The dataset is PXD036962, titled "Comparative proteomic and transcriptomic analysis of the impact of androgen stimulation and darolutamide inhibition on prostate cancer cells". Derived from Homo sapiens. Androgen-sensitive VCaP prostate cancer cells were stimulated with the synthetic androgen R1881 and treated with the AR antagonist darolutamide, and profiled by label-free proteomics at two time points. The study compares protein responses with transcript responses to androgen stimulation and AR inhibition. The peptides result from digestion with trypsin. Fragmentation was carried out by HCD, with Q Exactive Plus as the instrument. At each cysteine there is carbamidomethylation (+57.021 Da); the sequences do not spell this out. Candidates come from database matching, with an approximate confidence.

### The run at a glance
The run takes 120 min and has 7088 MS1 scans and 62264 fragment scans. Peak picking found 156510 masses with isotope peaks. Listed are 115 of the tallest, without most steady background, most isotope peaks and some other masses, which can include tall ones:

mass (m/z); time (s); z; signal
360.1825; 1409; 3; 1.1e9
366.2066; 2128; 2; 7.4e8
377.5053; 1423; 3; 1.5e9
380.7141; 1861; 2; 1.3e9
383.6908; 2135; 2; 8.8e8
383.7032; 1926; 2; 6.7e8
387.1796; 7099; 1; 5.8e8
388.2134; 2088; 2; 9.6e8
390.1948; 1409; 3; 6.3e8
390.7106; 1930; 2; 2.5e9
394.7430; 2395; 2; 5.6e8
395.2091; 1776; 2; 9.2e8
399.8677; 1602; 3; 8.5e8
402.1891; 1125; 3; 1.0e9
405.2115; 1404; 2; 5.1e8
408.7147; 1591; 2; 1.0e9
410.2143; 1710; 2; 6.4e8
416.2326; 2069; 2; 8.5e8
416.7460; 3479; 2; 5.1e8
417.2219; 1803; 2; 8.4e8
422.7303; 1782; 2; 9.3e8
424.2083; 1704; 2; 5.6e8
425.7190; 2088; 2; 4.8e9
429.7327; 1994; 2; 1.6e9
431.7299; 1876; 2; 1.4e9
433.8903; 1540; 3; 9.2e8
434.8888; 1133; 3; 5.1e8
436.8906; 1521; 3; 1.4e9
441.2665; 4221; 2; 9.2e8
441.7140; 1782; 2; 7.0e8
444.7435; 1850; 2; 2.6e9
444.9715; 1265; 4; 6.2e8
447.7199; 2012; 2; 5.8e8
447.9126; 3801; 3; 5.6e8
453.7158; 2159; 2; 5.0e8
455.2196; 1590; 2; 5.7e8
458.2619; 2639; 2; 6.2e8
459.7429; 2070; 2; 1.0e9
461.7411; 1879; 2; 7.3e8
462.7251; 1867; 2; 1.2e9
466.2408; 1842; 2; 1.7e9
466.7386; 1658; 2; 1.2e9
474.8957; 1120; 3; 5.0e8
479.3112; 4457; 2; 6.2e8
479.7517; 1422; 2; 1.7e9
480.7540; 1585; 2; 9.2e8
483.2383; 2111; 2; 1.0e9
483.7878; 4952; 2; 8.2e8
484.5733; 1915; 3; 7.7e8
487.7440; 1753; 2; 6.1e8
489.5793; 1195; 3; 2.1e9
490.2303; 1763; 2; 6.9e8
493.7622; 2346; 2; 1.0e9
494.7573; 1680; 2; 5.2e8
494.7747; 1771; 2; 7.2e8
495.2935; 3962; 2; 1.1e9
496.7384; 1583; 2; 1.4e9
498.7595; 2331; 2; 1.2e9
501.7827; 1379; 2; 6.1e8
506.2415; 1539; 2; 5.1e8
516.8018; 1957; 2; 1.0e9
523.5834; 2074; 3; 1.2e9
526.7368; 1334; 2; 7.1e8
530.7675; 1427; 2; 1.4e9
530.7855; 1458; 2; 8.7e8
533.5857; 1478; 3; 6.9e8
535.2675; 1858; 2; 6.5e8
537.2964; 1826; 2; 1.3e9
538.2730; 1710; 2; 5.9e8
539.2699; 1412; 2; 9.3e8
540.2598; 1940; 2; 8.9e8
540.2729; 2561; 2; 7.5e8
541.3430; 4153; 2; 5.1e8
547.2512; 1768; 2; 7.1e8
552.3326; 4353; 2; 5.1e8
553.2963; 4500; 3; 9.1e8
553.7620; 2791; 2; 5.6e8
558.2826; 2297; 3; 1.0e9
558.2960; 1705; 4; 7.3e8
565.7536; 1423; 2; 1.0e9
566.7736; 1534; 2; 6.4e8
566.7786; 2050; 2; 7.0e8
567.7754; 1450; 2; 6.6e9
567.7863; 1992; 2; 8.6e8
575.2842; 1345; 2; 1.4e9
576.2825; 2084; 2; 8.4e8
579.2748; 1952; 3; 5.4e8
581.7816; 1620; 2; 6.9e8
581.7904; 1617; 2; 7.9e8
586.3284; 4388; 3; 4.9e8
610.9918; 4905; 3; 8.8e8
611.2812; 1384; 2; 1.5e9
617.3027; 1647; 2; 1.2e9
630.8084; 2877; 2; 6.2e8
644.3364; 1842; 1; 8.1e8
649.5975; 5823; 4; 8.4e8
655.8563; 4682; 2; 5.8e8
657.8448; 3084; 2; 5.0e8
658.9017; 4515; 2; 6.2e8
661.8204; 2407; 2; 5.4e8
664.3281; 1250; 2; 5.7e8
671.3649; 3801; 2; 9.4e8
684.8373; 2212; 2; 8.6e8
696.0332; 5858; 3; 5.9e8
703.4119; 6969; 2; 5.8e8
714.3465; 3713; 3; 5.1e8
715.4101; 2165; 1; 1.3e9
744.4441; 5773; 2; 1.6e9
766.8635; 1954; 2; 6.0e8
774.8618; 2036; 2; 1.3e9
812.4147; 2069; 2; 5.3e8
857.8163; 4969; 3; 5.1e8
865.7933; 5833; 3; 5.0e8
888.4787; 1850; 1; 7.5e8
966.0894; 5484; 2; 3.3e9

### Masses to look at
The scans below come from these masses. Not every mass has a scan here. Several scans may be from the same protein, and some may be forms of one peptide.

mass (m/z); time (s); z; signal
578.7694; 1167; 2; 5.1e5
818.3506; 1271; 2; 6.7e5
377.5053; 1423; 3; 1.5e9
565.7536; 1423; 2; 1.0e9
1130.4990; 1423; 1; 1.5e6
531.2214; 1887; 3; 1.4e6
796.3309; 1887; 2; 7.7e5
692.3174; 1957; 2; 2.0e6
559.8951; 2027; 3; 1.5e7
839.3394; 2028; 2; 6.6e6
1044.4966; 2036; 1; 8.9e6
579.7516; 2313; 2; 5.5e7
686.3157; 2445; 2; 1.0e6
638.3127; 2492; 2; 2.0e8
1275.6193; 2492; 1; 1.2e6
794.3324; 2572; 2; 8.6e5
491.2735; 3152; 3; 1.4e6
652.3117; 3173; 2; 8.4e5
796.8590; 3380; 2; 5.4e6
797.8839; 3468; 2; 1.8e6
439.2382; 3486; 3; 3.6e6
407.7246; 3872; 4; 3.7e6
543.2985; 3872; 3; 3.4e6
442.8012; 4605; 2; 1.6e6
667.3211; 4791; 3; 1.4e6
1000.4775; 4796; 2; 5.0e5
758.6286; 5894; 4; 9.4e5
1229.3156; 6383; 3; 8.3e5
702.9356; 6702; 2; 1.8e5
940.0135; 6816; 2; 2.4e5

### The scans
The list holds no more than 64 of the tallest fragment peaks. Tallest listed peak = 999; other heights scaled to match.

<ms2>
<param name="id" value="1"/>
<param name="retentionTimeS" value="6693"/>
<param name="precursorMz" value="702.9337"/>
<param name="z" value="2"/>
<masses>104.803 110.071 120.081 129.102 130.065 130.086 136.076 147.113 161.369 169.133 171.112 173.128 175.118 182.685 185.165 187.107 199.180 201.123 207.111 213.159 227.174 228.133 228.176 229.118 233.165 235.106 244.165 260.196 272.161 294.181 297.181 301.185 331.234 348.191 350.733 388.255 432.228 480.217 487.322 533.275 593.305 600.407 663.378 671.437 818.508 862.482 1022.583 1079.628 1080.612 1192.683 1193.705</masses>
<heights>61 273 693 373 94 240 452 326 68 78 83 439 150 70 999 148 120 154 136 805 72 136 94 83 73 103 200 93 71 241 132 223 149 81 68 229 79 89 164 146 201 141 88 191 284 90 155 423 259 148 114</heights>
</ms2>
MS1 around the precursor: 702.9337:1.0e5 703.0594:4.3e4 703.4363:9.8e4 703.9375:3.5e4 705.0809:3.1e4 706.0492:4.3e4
Assignment: VLLGGFFALVGLAK, probability 0.99
Protein: Transmembrane protein 35B (TMEM35B, Q8NCS4)
Peak identities:
185.165 a2
213.159 b2
120.081 F immonium
1079.628 y11
129.102 y1-H2O
147.113 y1
818.508 y8
130.086 y1-NH3
388.255 y4
671.437 y7
487.322 y5
201.123 y2-NH3
331.234 y3
600.407 y6
228.133 internal LGG
199.180 internal LL-CO
171.112 internal LG
227.174 internal LL

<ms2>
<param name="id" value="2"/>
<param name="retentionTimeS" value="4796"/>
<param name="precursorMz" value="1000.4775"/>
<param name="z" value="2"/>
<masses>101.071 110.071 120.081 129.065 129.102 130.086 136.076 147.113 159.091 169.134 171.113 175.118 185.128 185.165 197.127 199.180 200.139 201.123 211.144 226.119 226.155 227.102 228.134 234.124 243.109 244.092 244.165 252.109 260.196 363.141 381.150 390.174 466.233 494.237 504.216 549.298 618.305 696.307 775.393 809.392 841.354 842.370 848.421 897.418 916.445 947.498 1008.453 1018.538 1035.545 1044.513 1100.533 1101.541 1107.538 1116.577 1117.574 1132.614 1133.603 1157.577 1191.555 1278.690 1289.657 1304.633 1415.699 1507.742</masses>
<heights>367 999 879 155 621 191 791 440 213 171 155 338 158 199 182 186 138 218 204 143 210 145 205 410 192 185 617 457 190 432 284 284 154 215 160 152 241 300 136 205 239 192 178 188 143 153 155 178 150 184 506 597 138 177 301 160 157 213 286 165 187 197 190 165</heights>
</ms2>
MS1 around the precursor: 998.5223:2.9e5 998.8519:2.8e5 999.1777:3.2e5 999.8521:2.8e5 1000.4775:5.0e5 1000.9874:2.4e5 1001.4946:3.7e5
Assignment: HNEIMAIFFTSGTSGYPK, probability 0.90
Protein: Acyl-coenzyme A synthetase ACSM3, mitochondrial (ACSM3, Q53FZ2)
Peak identities:
110.071 H immonium
120.081 F immonium
136.076 Y immonium
129.102 y1-H2O
244.165 y2
252.109 b2
147.113 y1
363.141 b3-H2O
696.307 b6
1191.555 y11
381.150 b3
494.237 b4
226.155 y2-H2O
809.392 b7
1304.633 y12
130.086 y1-NH3
897.418 y9
1044.513 y10

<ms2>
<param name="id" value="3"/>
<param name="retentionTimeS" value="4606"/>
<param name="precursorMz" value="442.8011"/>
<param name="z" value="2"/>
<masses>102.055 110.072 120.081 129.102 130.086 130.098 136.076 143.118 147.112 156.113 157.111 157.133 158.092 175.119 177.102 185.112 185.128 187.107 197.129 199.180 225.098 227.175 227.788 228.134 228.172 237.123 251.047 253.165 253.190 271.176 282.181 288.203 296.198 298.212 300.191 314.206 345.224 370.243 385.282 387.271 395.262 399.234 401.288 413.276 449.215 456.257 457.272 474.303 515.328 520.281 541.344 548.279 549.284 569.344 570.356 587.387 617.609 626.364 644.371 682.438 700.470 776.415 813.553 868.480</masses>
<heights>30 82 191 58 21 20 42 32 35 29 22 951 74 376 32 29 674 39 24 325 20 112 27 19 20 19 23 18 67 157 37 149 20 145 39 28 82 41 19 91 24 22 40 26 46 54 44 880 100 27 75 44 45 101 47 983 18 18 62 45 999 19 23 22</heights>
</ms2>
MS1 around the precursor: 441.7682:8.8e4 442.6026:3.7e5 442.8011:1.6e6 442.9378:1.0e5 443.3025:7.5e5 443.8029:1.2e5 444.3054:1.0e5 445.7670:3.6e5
Assignment: ALLLSVLR, probability 0.99
Protein: Transmembrane protein 35B (TMEM35B, Q8NCS4)
Peak identities:
700.470 y6
587.387 y5
157.133 a2
474.303 y4
185.128 b2
175.119 y1
199.180 internal LL-CO
271.176 y2-NH3
288.203 y2
298.212 b3
227.175 internal LL
387.271 y3
158.092 y1-NH3
570.356 y5-NH3
457.272 y4-NH3
370.243 y3-NH3
187.107 internal SV
300.191 internal LSV
282.181 internal LSV-H2O
314.206 internal LLS
413.276 internal LLSV
813.553 y7
296.198 internal LLS-H2O

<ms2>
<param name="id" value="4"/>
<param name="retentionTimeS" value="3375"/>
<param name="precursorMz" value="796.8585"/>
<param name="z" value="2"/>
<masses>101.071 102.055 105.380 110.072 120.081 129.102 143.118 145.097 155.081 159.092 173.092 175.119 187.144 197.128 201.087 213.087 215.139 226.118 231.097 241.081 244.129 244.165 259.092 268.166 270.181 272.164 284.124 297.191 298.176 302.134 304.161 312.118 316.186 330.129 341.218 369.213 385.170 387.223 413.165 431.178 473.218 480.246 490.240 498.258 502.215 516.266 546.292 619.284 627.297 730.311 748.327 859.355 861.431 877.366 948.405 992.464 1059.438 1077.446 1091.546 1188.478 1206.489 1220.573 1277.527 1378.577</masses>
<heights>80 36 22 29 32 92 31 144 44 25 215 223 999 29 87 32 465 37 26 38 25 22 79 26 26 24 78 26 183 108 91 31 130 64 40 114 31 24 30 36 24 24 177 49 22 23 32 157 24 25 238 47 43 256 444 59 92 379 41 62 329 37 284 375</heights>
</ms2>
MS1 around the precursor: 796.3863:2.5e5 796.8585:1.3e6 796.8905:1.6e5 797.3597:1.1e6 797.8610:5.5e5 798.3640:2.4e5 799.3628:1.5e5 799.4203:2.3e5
Assignment: TLTAEEAEEEWER, probability 0.99
Protein: General transcription factor IIF subunit 1 (GTF2F1, P35269)
Peak identities:
187.144 a2
215.139 b2
948.405 y7
1077.446 y8
1378.577 y11
1206.489 y9
1277.527 y10
877.366 y6
748.327 y5
175.119 y1
173.092 internal TA
298.176 b3-H2O
490.240 y3
619.284 y4
145.097 internal TA-CO
316.186 b3
369.213 b4-H2O
302.134 internal TAE
1059.438 y8-H2O
304.161 y2
201.087 internal AE
259.092 internal EE
284.124 internal TAE-H2O
330.129 internal AEE
1188.478 y9-H2O
498.258 b5-H2O
859.355 y6-H2O
155.081 internal TA-H2O
241.081 internal EE-H2O
102.055 E immonium
431.178 internal TAEE
312.118 internal AEE-H2O
197.128 b2-H2O
231.097 internal EE-CO
159.092 W immonium
730.311 y5-H2O
473.218 y3-NH3
627.297 b6-H2O
387.223 b4
516.266 b5

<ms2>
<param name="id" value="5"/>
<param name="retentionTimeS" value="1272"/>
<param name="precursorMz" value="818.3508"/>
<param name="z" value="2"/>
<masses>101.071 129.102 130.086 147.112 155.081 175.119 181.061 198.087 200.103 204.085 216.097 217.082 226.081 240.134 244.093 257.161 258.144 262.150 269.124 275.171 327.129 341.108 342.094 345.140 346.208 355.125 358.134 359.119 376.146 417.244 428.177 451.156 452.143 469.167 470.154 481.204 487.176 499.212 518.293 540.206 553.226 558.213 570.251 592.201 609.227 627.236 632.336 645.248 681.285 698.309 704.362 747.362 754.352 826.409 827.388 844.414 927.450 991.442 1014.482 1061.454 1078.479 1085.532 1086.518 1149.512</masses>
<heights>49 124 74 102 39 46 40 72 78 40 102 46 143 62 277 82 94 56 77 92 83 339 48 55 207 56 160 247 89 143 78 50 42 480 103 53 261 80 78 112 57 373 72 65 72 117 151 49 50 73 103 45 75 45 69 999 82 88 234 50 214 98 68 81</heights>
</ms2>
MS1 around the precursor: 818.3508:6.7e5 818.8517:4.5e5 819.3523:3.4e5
Assignment: (+27.99)-NTDQASM(+15.99)PDNTAAQK, probability 0.90
Protein: Myosin-9 (MYH9, P35579) (or a close relative)
Peak identities:
844.414 y8
469.167 b4-H2O
558.213 b5
341.108 b3-H2O
244.093 b2
487.176 b4
359.119 b3
1014.482 y10-CH4SO
1078.479 y10
346.208 y3
632.336 y6
226.081 b2-H2O
417.244 y4
129.102 y1-H2O
627.236 b6-H2O
540.206 b5-H2O
470.154 b4-NH3
147.112 y1
216.097 a2
258.144 y2-NH3
275.171 y2
991.442 y9
327.129 internal PDN
257.161 y2-H2O
927.450 y9-CH4SO
1149.512 y11
499.212 internal PDNTA
200.103 internal QA
428.177 internal PDNT
518.293 y5
130.086 y1-NH3
570.251 internal PDNTAA
827.388 y8-NH3
345.140 internal TDQ
1061.454 y10-NH3
101.071 Q immonium
645.248 b6
342.094 b3-NH3
217.082 internal TD
747.362 y7
826.409 y8-H2O

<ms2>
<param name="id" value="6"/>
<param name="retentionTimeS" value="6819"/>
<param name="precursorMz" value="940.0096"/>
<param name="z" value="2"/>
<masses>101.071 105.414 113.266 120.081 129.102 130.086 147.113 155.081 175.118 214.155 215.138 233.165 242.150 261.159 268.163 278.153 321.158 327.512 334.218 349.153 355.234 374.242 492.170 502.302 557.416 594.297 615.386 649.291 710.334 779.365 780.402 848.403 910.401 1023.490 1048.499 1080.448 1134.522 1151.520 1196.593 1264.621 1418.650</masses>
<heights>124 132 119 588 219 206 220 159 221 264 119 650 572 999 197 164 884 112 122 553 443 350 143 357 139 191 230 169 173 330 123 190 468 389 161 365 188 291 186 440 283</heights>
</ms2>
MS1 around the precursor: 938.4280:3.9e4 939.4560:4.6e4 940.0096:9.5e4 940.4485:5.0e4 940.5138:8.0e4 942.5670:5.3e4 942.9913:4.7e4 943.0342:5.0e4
Assignment: FLIQILQLMANSTQMK, probability 0.99
Protein: N-alpha-acetyltransferase 40 (NAA40, Q86UY6)
Peak identities:
261.159 b2
233.165 a2
120.081 F immonium
242.150 internal IQ
910.401 y8
355.234 internal LIQ
1264.621 y11
1023.490 y9
502.302 b4
374.242 b3
779.365 y7
214.155 internal IQ-CO
615.386 b5
147.113 y1
129.102 y1-H2O
130.086 y1-NH3
594.297 y5
1134.522 y10-NH3
278.153 y2
101.071 Q immonium

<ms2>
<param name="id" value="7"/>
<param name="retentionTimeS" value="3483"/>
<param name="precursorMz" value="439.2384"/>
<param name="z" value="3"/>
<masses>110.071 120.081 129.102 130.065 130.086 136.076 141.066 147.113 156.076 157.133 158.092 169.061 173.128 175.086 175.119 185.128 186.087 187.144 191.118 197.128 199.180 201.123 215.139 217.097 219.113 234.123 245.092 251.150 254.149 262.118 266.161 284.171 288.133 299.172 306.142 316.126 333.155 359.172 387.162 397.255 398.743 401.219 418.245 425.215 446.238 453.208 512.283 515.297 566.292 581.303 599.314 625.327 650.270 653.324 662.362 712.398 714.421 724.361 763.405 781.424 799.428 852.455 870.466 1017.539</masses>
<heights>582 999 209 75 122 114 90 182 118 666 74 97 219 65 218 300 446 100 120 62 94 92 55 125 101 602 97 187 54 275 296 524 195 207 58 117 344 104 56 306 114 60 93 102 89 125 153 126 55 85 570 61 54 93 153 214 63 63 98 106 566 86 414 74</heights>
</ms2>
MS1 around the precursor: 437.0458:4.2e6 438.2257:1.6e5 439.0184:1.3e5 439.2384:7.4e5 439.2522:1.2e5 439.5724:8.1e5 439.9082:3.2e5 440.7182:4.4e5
Assignment: LANFASLSDLHK, probability 0.99
Protein: Acyl-coenzyme A diphosphatase NUDT19 (NUDT19, A8MXV4)
Peak identities:
120.081 F immonium
157.133 a2
234.123 internal NF-CO
110.071 H immonium
599.314 y5
799.428 y7
284.171 y2
186.087 internal AN
870.466 y8
333.155 internal ANF
397.255 y3
185.128 b2
266.161 y2-H2O
262.118 internal NF
173.128 internal SL-CO
712.398 y6
129.102 y1-H2O
299.172 b3
288.133 internal FAS-H2O
251.150 internal LH
147.113 y1
512.283 y4
453.208 internal SDLH
130.086 y1-NH3
191.118 internal FA-CO
781.424 y7-H2O
219.113 internal FA
418.245 a4
201.123 internal SL
446.238 b4
852.455 y8-H2O
581.303 y5-H2O
1017.539 y9
158.092 internal AN-CO
306.142 internal FAS
566.292 y10++

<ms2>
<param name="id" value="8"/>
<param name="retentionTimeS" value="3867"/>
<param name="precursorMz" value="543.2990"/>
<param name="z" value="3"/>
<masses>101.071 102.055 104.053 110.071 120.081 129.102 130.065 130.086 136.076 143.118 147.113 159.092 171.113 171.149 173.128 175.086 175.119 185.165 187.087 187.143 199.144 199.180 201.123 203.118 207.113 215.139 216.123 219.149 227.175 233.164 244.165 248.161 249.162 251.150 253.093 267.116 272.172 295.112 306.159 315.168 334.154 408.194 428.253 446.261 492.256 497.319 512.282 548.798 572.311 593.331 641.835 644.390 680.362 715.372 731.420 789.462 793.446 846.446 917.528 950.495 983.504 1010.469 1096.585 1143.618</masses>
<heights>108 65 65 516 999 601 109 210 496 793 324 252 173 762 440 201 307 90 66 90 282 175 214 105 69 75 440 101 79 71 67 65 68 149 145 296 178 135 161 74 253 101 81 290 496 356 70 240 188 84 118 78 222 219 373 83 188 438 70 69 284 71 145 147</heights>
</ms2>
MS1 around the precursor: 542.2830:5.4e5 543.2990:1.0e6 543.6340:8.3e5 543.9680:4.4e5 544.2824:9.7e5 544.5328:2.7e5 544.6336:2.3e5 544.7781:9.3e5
Assignment: VVFWLHDSFPKPR, probability 0.99
Protein: Protein ENL (MLLT1, Q03111)
Peak identities:
120.081 F immonium
171.149 a2
110.071 H immonium
492.256 y8++
846.446 y7
731.420 y6
497.319 y4
175.119 y1
983.504 y8
199.144 b2
334.154 internal FW
159.092 W immonium
548.798 y9++
715.372 y11++
272.172 y2
306.159 internal FW-CO
251.150 internal LH
1096.585 y9
253.093 internal HD
641.835 y10++
644.390 y5
249.162 y4++

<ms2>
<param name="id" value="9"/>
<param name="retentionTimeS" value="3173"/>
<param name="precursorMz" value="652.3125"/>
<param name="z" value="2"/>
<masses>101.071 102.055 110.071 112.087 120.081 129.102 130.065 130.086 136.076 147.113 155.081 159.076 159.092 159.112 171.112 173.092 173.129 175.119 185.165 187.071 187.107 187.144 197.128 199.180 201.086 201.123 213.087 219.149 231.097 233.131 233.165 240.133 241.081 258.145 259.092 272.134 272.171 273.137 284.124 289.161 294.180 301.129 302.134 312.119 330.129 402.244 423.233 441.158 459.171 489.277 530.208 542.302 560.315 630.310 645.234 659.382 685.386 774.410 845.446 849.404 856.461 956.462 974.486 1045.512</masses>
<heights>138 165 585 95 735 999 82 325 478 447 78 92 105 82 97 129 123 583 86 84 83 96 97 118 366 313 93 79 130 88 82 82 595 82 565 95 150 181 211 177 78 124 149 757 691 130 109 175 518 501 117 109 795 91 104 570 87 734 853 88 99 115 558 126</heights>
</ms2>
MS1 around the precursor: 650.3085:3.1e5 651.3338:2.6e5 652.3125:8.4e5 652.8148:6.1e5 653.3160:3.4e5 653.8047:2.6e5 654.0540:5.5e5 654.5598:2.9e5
Assignment: (+27.99)-ETAEADVASLNR, probability 0.90
Protein: Isoform 2 of Tropomyosin alpha-1 chain (TPM1, P09493-2) (or a close relative)
Peak identities:
845.446 y8
560.315 y5
312.119 b3-H2O
774.410 y7
330.129 b3
241.081 b2-H2O
175.119 y1
659.382 y6
259.092 b2
974.486 y9
459.171 b4
489.277 y4
201.086 internal AE
201.123 internal SL
289.161 y2
441.158 b4-H2O
102.055 E immonium
302.134 a3
231.097 a2
402.244 y3
173.092 internal TA
173.129 internal SL-CO
530.208 b5
542.302 y5-H2O
645.234 b6
171.112 internal VA
272.134 y2-NH3
112.087 R-NH3 immonium
159.076 internal AS
187.071 internal AD
258.145 internal VAS
240.133 internal VAS-H2O
155.081 internal TA-H2O

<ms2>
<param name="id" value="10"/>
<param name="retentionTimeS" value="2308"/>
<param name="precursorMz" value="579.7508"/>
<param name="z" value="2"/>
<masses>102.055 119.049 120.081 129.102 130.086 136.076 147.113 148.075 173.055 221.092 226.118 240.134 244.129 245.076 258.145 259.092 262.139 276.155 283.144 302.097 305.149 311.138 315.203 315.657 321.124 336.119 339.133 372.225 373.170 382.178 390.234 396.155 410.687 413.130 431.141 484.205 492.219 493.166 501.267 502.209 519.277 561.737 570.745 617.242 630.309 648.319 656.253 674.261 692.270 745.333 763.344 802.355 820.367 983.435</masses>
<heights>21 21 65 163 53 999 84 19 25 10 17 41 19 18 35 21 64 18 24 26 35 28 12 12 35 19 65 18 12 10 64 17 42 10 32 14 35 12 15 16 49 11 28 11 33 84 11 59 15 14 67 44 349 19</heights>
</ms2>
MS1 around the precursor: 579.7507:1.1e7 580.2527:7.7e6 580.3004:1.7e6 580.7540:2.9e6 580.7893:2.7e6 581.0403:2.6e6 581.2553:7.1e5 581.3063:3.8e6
Assignment: (+27.99)-FYGDEEKDK, probability 0.85; other, probability 0.15
Protein: Calreticulin (CALR, P27797)
Peak identities:
136.076 Y immonium
820.367 y7
129.102 y1-H2O
648.319 y5
147.113 y1
763.344 y6
120.081 F immonium
339.133 b2
262.139 y2
390.234 y3
130.086 y1-NH3
519.277 y4
802.355 y7-H2O
410.687 y7++
240.134 internal EK-H2O
258.145 internal EK
492.219 y8++
321.124 b2-H2O
630.309 y5-H2O
431.141 internal GDEE
570.745 p-H2O++
311.138 a2
302.097 internal GDE
173.055 internal GD
102.055 E immonium
259.092 internal EE
244.129 y2-H2O
148.075 a1
336.119 internal YGD
983.435 y8
245.076 internal DE
372.225 y3-H2O
396.155 b3
501.267 y4-H2O
745.333 y6-H2O
373.170 y6-H2O++
315.657 y5-H2O++
493.166 b4-H2O
221.092 internal YG
382.178 y6++

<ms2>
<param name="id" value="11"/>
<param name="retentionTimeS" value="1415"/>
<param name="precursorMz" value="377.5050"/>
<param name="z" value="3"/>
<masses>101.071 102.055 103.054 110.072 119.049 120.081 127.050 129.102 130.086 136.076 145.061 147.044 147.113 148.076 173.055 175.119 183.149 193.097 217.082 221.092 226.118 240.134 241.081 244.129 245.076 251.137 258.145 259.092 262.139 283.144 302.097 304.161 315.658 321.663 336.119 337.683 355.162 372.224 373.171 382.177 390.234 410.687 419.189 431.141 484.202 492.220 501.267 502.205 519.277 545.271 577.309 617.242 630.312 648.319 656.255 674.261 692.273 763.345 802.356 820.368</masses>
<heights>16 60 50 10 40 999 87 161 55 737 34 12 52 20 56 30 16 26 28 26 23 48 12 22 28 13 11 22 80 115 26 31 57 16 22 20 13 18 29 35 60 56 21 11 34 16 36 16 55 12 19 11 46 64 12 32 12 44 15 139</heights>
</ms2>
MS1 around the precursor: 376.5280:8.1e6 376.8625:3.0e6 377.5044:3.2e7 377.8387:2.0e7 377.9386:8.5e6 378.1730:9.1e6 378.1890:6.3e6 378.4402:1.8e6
Relative to scan 10, the neutral mass is about 27.99 Da lighter. Shared peaks include that scan's y3, y4, y5, y6, y6++, y7, y7++ and y8++.
Assignment: FYGDEEKDK, probability 0.99
Protein: Calreticulin (CALR, P27797)
Peak identities:
120.081 F immonium
136.076 Y immonium
129.102 y1-H2O
820.368 y7
283.144 a2
262.139 y2
648.319 y5
390.234 y3
102.055 E immonium
315.658 y5-H2O++
173.055 internal GD
410.687 y7++
519.277 y4
130.086 y1-NH3
147.113 y1
240.134 internal EK-H2O
630.312 y5-H2O
763.345 y6
501.267 y4-H2O
382.177 y6++
145.061 internal GD-CO
373.171 y6-H2O++
217.082 internal DE-CO
245.076 internal DE
193.097 internal YG-CO
302.097 internal GDE
221.092 internal YG
259.092 internal EE
336.119 internal YGD
244.129 y2-H2O
372.224 y3-H2O
492.220 y8++
802.356 y7-H2O
251.137 y4-H2O++
241.081 internal EE-H2O
258.145 internal EK
431.141 internal GDEE

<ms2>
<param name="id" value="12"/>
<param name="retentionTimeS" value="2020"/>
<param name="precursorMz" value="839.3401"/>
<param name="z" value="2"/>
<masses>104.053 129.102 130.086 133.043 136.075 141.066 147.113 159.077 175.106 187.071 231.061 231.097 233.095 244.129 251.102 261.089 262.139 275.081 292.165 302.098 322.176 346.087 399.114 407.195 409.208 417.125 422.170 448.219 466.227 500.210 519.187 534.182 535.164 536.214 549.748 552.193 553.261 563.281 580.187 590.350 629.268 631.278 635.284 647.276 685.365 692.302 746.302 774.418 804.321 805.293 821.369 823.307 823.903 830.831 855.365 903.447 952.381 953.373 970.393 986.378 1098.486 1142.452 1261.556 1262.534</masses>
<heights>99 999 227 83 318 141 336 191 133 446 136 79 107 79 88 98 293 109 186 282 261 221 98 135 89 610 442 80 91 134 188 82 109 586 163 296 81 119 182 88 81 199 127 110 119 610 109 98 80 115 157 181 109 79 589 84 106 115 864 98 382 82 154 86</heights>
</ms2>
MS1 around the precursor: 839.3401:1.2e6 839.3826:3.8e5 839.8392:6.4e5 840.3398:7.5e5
Assignment: ADDDYKDYGVNCDK, probability 0.99
Protein: Transcription elongation factor A protein 3 (TCEA3, O75764)
Peak identities:
129.102 y1-H2O
970.393 y8
692.302 y6
417.125 b4
855.365 y7
536.214 y4
187.071 b2
422.170 y3
1098.486 y9
147.113 y1
136.075 Y immonium
552.193 a5
262.139 y2
302.098 b3
130.086 y1-NH3
346.087 internal DDD
631.278 y10++
159.077 a2
519.187 y4-NH3
292.165 internal YK
580.187 b5
823.307 b7
549.748 y9++
1261.556 y10
231.061 internal DD
407.195 internal DYK
635.284 y5
953.373 y8-NH3
805.293 b7-H2O
746.302 y12++
275.081 internal NC
952.381 y8-H2O
399.114 b4-H2O
986.378 b8
133.043 C(cam) immonium
1142.452 b10
244.129 y2-H2O
830.831 p-NH3++

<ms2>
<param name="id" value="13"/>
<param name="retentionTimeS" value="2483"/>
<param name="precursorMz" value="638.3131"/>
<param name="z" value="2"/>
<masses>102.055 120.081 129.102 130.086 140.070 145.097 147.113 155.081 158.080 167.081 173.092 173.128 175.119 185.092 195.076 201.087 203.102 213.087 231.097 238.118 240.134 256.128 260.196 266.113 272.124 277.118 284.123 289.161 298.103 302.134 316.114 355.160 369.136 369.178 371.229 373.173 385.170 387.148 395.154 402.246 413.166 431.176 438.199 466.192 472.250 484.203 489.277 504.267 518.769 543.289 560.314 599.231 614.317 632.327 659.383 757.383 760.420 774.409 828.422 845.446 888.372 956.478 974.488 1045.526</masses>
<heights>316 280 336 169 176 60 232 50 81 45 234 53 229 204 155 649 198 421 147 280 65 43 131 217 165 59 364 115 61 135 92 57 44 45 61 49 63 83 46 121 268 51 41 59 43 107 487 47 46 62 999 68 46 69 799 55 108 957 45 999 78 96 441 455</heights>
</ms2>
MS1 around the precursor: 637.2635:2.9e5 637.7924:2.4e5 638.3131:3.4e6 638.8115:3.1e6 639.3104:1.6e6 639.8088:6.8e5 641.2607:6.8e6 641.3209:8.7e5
Against scan 9, this peptide measures about 28.00 Da lighter. Recurring here: that scan's y2, y3, y4, y5, y6, y7, y8 and y9. Moved by the same mass: scan 9's b2 to 231.097, b3 to 302.134, b4 to 431.176.
Assignment: ETAEADVASLNR, probability 0.99
Protein: Isoform 2 of Tropomyosin alpha-1 chain (TPM1, P09493-2) (or a close relative)
Peak identities:
560.314 y5
845.446 y8
774.409 y7
659.383 y6
201.087 internal AE
489.277 y4
1045.526 y10
974.488 y9
213.087 b2-H2O
284.123 b3-H2O
102.055 a1
413.166 b4-H2O
173.092 internal TA
175.119 y1
203.102 a2
272.124 internal AEA
231.097 b2
302.134 b3
402.246 y3
289.161 y2
484.203 b5-H2O
956.478 y9-H2O
316.114 internal EAD
387.148 internal AEAD
599.231 b6-H2O
543.289 y5-NH3
371.229 internal VASL
298.103 internal EAD-H2O
145.097 internal TA-CO
757.383 y7-NH3
431.176 b4
155.081 internal TA-H2O
373.173 internal TAEA
828.422 y8-NH3
472.250 y4-NH3

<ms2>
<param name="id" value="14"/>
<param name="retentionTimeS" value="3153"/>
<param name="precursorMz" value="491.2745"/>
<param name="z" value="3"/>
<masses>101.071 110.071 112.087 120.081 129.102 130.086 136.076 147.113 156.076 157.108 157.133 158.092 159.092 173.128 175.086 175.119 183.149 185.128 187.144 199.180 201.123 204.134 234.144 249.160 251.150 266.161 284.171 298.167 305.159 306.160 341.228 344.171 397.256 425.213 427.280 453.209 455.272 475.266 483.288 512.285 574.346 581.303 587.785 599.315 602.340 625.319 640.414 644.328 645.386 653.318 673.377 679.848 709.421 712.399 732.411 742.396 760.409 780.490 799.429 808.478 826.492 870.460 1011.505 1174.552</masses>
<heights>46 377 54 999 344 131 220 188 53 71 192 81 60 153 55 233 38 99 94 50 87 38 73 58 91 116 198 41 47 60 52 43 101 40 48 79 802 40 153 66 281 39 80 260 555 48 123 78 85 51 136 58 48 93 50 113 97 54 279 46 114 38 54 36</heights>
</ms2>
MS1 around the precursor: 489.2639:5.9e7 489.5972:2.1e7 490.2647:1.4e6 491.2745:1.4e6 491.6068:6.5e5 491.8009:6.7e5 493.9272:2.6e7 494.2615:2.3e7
Against scan 7, the neutral mass is about 156.11 Da heavier. The peaks in common include that scan's y1, y2, y3, y4, y5, y6, y7 and y8. Shifted by that mass: that scan's b2 to 341.228 (b3 here), b3 to 455.272 (b4 here), b4 to 602.340 (b5 here).
Assignment: RLANFASLSDLHK, probability 0.99
Protein: Acyl-coenzyme A diphosphatase NUDT19 (NUDT19, A8MXV4)
Peak identities:
120.081 F immonium
455.272 b4
602.340 b5
110.071 H immonium
129.102 y1-H2O
574.346 a5
799.429 y7
599.315 y5
284.171 y2
157.133 internal LA-CO
147.113 y1
173.128 internal SL-CO
673.377 b6
130.086 y1-NH3
266.161 y2-H2O
742.396 b7-H2O
397.256 y3
185.128 internal LA
760.409 b7
712.399 y6
251.150 internal LH
201.123 internal SL
645.386 a6
453.209 internal SDLH
512.285 y4
112.087 R-NH3 immonium
341.228 b3
732.411 a7
427.280 a4
581.303 y5-H2O
870.460 y8

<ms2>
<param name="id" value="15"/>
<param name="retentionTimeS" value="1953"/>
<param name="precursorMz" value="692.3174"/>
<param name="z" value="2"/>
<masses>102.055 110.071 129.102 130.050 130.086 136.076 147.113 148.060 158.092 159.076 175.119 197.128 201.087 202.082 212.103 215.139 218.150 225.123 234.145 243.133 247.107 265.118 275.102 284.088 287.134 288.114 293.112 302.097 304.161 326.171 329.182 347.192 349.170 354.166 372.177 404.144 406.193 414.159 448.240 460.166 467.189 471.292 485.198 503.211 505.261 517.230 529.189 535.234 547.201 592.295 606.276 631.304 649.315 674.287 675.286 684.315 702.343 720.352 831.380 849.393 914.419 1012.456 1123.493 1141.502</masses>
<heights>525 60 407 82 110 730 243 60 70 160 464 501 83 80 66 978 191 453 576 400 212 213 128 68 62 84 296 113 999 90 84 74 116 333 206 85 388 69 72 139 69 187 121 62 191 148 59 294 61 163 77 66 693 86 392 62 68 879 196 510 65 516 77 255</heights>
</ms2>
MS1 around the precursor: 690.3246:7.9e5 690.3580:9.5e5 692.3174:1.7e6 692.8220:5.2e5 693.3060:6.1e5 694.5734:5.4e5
Assignment: ELEYEAGSGTEAK, probability 0.99
Protein: Protein sidekick-1 (SDK1, Q7Z5N4)
Peak identities:
215.139 a2
720.352 y8
136.076 Y immonium
649.315 y7
102.055 a1
1012.456 y10
849.393 y9
225.123 b2-H2O
129.102 y1-H2O
243.133 b2
354.166 b3-H2O
293.112 internal EY
535.234 b4
1141.502 y11
147.113 y1
265.118 internal EY-CO
372.177 b3
831.380 y9-H2O
505.261 y5
218.150 y2
592.295 y6
159.076 internal GT
517.230 b4-H2O
275.102 internal EY-H2O
130.086 y1-NH3
329.182 y3-H2O
201.087 internal EA
202.082 internal GSG
1123.493 y11-H2O
347.192 y3
448.240 y4
702.343 y8-H2O
631.304 y7-H2O

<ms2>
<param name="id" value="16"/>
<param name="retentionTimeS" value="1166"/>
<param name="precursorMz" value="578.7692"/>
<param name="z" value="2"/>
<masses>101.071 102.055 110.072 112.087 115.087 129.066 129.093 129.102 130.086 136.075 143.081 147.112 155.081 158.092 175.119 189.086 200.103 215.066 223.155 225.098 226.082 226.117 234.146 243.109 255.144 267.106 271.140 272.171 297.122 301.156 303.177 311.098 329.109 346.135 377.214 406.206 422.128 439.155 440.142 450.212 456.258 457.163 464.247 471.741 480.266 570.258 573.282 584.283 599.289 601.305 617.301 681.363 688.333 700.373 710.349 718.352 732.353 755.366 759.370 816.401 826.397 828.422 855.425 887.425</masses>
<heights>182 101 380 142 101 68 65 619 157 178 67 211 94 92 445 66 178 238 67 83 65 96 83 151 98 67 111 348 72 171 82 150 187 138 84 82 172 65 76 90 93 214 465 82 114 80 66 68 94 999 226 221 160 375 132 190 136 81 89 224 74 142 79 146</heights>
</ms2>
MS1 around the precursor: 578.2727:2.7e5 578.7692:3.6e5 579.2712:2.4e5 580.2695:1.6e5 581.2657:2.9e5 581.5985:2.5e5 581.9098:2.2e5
Assignment: (+27.99)-DANQVHSTTR, probability 0.80; other, probability 0.20
Protein: Interferon regulatory factor 2-binding protein 2 (IRF2BP2, Q7Z5L9), if the peptide is right
Peak identities:
601.305 y5
464.247 y4
175.119 y1
110.072 H immonium
700.373 y6
215.066 b2
457.163 b4
329.109 b3
101.071 Q immonium
301.156 y5++
243.109 internal NQ
311.098 b3-H2O
112.087 R-NH3 immonium
158.092 y1-NH3
377.214 y3
225.098 internal HS
406.206 y7-NH3++
471.741 y8++
570.258 p-NH3++
440.142 b4-NH3
584.283 y5-NH3
189.086 internal ST
439.155 b4-H2O

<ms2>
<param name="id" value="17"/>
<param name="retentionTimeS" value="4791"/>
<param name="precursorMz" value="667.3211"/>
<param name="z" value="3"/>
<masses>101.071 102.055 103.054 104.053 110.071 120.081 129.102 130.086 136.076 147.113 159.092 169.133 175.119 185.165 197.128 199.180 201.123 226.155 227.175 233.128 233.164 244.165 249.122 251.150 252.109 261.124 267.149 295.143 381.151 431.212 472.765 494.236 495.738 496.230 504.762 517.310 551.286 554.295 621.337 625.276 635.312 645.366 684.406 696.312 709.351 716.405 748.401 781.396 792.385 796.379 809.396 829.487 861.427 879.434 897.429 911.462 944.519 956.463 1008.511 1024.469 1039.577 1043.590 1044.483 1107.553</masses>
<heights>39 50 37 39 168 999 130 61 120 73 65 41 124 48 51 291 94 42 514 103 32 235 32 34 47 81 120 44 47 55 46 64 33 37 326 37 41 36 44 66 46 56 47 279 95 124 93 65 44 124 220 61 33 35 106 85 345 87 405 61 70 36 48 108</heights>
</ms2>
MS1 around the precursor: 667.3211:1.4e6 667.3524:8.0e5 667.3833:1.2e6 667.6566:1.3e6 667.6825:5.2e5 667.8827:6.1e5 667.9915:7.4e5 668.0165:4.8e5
The same neutral mass as scan 2, in a different charge state and at about the same time. Shared peaks include scan 2's b2, b3, b4, b6, b7, y1, y2 and y9.
Assignment: HNEIMAIFFTSGTSGYPK, probability 0.90
Protein: Acyl-coenzyme A synthetase ACSM3, mitochondrial (ACSM3, Q53FZ2)
Peak identities:
120.081 F immonium
696.312 b6
244.165 y2
809.396 b7
110.071 H immonium
129.102 y1-H2O
796.379 y8
136.076 Y immonium
267.149 internal FF-CO
897.429 y9
233.128 internal YP-CO
709.351 y7
956.463 b8
261.124 internal YP
147.113 y1
625.276 b5
781.396 a7
494.236 b4
130.086 y1-NH3
102.055 E immonium
252.109 b2
381.151 b3
295.143 internal FF
226.155 y2-H2O
551.286 y5
104.053 M immonium
249.122 internal FT
Further peaks fit a co-eluting peptide: DLSSHQLNEFLAQTLQR, charge 3, m/z 667.35; its peaks: y1 175.119, y4 517.310, y5 645.366, y6 716.405, y7 829.487, b9 1024.469

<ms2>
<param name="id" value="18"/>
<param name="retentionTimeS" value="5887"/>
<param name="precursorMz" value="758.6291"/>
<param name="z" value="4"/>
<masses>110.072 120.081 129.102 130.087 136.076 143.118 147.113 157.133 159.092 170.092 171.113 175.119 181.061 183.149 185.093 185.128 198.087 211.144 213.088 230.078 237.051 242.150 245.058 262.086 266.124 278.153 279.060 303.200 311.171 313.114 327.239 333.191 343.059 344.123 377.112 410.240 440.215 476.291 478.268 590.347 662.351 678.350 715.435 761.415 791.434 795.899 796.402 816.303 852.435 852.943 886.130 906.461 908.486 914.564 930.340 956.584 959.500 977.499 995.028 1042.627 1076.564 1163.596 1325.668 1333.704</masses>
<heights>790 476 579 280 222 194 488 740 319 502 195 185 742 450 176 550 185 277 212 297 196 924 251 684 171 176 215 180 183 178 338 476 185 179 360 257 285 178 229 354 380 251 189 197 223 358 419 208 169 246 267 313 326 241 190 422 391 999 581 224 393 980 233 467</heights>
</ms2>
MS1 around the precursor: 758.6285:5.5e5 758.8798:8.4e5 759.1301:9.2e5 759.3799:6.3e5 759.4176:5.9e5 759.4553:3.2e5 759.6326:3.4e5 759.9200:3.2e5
Assignment: NM(+15.99)DPLNDNIATLLHQSSDKFVSELWK, probability 0.90
Protein: Myosin-9 (MYH9, P35579)
Peak identities:
110.072 H immonium
262.086 b2
995.028 y17++
129.102 y1-H2O
147.113 y1
120.081 F immonium
333.191 y2
796.402 y13++ iso1
959.500 y16++
662.351 y5
377.112 b3
795.899 y13++
908.486 y7
159.092 W immonium
440.215 internal DPLN
130.087 y1-NH3
245.058 b2-NH3
852.943 y14++ iso1
1325.668 y11
761.415 y6
198.087 b2-CH4SO
313.114 b3-CH4SO
852.435 y14++

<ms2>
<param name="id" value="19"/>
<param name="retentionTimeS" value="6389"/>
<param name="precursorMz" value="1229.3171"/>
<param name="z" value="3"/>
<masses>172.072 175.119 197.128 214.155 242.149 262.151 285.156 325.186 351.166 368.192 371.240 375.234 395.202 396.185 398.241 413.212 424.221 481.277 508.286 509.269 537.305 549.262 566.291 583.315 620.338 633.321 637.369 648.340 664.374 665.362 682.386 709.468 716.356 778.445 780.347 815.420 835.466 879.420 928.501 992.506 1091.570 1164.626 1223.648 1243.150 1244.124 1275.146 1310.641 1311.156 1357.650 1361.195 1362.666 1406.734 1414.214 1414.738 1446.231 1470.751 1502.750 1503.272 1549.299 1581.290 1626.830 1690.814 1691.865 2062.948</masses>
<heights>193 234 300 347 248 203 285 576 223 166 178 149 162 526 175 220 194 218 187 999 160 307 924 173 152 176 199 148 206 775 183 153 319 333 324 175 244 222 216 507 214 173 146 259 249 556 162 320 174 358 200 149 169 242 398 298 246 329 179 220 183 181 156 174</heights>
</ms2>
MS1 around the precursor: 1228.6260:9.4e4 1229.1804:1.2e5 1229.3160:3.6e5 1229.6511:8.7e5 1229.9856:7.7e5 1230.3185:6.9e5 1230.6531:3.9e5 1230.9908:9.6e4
Assignment: QLGNLGVLGITAPVQYGGSGLGYLEHVLVM(+15.99)EEISR, probability 0.99
Protein: Isovaleryl-CoA dehydrogenase, mitochondrial (IVD, P26440)
Peak identities:
509.269 b5-NH3
566.291 b6-NH3
665.362 b7-NH3
325.186 internal PVQ
1275.146 y23++
396.185 b4-NH3
992.506 y8
1446.231 y27++
1361.195 y25++
214.155 a2
778.445 b8-NH3
780.347 y6
716.356 y6-CH4SO
197.128 internal PV
1470.751 y12
285.156 internal LGN
242.149 b2
1502.750 y28++
835.466 b9-NH3
175.119 y1
879.420 y7
413.212 b4
928.501 y8-CH4SO
1091.570 y9
664.374 b7-H2O
262.151 y2
172.072 internal GN
508.286 b5-H2O
682.386 b7
1690.814 y14
633.321 y5
398.241 internal LGNL
815.420 y7-CH4SO
583.315 b6
1164.626 y10-CH4SO
1310.641 y24++
395.202 b4-H2O
375.234 y3
1223.648 p-NH3+++

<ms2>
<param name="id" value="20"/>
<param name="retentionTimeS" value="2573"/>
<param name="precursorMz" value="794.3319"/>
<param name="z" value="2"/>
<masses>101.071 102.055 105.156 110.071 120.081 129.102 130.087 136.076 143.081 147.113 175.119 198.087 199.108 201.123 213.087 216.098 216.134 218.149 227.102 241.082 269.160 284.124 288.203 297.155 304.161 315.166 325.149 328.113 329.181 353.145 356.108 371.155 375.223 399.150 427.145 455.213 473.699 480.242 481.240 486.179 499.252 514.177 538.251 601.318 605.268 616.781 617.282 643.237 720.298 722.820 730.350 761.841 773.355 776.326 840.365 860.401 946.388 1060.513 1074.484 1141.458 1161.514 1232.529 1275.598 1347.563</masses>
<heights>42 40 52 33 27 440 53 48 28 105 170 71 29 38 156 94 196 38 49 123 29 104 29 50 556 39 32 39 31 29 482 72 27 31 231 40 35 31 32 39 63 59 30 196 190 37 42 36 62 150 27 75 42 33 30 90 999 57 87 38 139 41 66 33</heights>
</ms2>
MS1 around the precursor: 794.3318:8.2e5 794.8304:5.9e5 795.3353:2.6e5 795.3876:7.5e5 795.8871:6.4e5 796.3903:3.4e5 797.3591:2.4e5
Assignment: (+27.99)-DPDASKPEDWDER, probability 0.90
Protein: Calreticulin (CALR, P27797)
Peak identities:
946.388 y7
304.161 y2
356.108 b3
427.145 b4
216.134 internal SK
605.268 y4
175.119 y1
213.087 a2
722.820 y12++
1161.514 y9
241.082 b2
284.124 internal PDA
1074.484 y8
371.155 internal PDAS
499.252 internal PDASK
720.298 y5
514.177 b5
227.102 internal PE
617.282 y10++ iso1
102.055 E immonium
486.179 a5
328.113 a3
616.781 y10++
643.237 internal PEDWD
473.699 y7++
399.150 a4
199.108 internal PE-CO

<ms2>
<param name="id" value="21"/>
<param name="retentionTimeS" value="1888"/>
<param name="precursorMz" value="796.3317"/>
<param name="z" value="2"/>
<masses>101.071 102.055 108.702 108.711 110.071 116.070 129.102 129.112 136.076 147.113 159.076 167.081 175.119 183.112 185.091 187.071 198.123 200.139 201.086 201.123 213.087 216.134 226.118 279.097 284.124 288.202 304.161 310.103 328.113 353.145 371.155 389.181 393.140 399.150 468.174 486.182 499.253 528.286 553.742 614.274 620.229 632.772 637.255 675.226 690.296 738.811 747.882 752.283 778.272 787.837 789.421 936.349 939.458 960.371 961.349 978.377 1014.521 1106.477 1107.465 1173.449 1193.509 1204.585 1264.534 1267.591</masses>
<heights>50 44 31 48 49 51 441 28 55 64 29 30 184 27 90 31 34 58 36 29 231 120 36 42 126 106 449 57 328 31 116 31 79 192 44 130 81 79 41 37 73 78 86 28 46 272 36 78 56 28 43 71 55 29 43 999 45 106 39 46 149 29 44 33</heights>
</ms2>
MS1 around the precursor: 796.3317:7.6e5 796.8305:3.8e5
Assignment: DPDASKPEDW(+31.99)DER, probability 0.90
Protein: Calreticulin (CALR, P27797)
Peak identities:
978.377 y7
304.161 y2
328.113 b3
738.811 y12++
213.087 b2
399.150 b4
175.119 y1
1193.509 y9
486.182 b5
284.124 internal PDA
216.134 internal SK
371.155 a4
1106.477 y8
185.091 a2
637.255 y4
499.253 internal PDASK
752.283 y5
632.772 y10++
620.229 y4-NH3
310.103 b3-H2O
690.296 y11++
1173.449 b10
1264.534 y10
468.174 b5-H2O
102.055 E immonium
961.349 y7-NH3
553.742 y8++
614.274 b6
198.123 internal SK-H2O
187.071 internal DA
159.076 internal AS
960.371 y7-H2O
129.112 R immonium
675.226 internal PEDW(+31.99)D

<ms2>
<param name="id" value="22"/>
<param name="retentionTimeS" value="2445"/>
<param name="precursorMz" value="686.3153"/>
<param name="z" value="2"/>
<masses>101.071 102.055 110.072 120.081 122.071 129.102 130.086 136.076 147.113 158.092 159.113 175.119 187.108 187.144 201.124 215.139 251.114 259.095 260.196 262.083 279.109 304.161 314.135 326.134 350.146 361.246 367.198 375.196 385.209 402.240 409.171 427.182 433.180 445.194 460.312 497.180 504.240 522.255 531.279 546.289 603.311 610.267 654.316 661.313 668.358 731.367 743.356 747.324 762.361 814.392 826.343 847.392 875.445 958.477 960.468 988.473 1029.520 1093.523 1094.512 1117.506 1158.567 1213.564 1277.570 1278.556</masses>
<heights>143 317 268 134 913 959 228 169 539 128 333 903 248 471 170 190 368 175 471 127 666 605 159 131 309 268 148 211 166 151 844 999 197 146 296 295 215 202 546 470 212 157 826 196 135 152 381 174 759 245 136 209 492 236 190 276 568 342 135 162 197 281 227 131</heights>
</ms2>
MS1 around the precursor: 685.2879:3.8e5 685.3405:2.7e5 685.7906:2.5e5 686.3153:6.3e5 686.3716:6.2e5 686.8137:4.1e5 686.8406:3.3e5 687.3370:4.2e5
Assignment: (+27.99)-HEAMITDLEER, probability 0.75; other, probability 0.25
Protein: Myosin-9 (MYH9, P35579), if the peptide is right
Peak identities:
175.119 y1
762.361 y6
304.161 y2
875.445 y7
546.289 y4
102.055 E immonium
497.180 b4
988.473 y8-H2O
110.072 H immonium
661.313 y5
610.267 b5
826.343 b7
158.092 y1-NH3

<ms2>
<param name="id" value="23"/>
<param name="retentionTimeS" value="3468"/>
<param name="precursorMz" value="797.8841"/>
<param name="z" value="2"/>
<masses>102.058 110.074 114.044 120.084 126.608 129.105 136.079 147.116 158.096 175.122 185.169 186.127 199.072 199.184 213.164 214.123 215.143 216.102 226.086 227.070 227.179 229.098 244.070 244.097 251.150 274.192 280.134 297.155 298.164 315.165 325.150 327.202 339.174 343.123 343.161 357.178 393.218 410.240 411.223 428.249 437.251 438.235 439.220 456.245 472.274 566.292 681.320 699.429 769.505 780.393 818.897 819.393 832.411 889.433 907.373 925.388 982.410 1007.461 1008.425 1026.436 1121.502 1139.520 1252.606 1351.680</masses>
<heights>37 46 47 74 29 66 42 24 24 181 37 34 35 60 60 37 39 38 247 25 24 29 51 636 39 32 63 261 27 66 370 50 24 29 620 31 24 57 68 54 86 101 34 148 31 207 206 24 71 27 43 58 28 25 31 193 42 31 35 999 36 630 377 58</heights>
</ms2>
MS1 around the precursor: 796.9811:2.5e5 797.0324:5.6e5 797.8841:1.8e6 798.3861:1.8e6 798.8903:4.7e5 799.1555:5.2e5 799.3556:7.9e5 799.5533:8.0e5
Assignment: ENVLITEDDEYVR, probability 0.99
Protein: Mitochondrial cardiolipin hydrolase (PLD6, Q8N2A8)
Peak identities:
1026.436 y8
1139.520 y9
343.161 b3
1252.606 y10
325.150 b3-H2O
566.292 y4
681.320 y5
925.388 y7
456.245 b4
438.235 b4-H2O
437.251 y3
315.165 a3
1351.680 y11
428.249 a4
327.202 internal NVL
1121.502 y9-H2O
1008.425 y8-H2O
439.220 b4-NH3
907.373 y7-H2O

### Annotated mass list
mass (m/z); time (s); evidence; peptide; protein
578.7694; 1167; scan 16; (+27.99)-DANQVHSTTR (uncertain); IRF2BP2, if the peptide is right
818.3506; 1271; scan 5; (+27.99)-NTDQASM(+15.99)PDNTAAQK; MYH9 (or a close relative)
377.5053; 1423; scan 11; FYGDEEKDK; CALR
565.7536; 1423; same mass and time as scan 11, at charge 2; FYGDEEKDK; CALR
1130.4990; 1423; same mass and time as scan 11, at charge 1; FYGDEEKDK; CALR
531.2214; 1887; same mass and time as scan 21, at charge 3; DPDASKPEDW(+31.99)DER; CALR
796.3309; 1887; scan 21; DPDASKPEDW(+31.99)DER; CALR
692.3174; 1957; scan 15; ELEYEAGSGTEAK; SDK1
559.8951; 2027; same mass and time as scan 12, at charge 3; ADDDYKDYGVNCDK; TCEA3
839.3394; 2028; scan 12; ADDDYKDYGVNCDK; TCEA3
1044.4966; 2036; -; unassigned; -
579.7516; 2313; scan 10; (+27.99)-FYGDEEKDK; CALR
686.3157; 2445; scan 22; (+27.99)-HEAMITDLEER (uncertain); MYH9, if the peptide is right
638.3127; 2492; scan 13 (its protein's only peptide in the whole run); ETAEADVASLNR; TPM1 (or a close relative) (rests on one peptide)
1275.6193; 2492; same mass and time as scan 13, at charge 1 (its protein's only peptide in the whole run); ETAEADVASLNR; TPM1 (or a close relative) (rests on one peptide)
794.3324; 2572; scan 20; (+27.99)-DPDASKPEDWDER; CALR
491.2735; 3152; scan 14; RLANFASLSDLHK; NUDT19
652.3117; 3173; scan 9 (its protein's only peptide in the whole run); (+27.99)-ETAEADVASLNR; TPM1 (or a close relative) (rests on one peptide)
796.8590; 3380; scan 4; TLTAEEAEEEWER; GTF2F1
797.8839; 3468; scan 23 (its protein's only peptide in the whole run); ENVLITEDDEYVR; PLD6 (rests on one peptide)
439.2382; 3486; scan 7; LANFASLSDLHK; NUDT19
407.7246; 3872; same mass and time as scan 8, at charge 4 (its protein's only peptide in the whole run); VVFWLHDSFPKPR; MLLT1 (rests on one peptide)
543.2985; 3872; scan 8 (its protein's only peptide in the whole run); VVFWLHDSFPKPR; MLLT1 (rests on one peptide)
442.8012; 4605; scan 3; ALLLSVLR; TMEM35B
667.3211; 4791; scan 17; HNEIMAIFFTSGTSGYPK; ACSM3
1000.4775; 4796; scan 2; HNEIMAIFFTSGTSGYPK; ACSM3
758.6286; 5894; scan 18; NM(+15.99)DPLNDNIATLLHQSSDKFVSELWK; MYH9
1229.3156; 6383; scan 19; QLGNLGVLGITAPVQYGGSGLGYLEHVLVM(+15.99)EEISR; IVD
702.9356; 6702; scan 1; VLLGGFFALVGLAK; TMEM35B
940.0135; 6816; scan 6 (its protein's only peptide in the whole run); FLIQILQLMANSTQMK; NAA40 (rests on one peptide)

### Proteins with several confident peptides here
- Scans 1 and 3: 2 peptides of Transmembrane protein 35B (TMEM35B, Q8NCS4). These scans cover residues 2-23 of its 154 residues.
- Scans 5 and 18: 2 peptides of Myosin-9 (MYH9, P35579). These scans cover residues 359-373 and 588-613 of its 1960 residues. 1 of the peptides could also come from a close relative. Scan 22 may belong here too.
- Scans 7 and 14: 2 peptides of Acyl-coenzyme A diphosphatase NUDT19 (NUDT19, A8MXV4). These scans cover residues 266-278 of its 375 residues.
- Scans 10, 11, 20 and 21: 2 peptides of Calreticulin (CALR, P27797). These scans cover residues 56-64 and 210-222 of its 417 residues.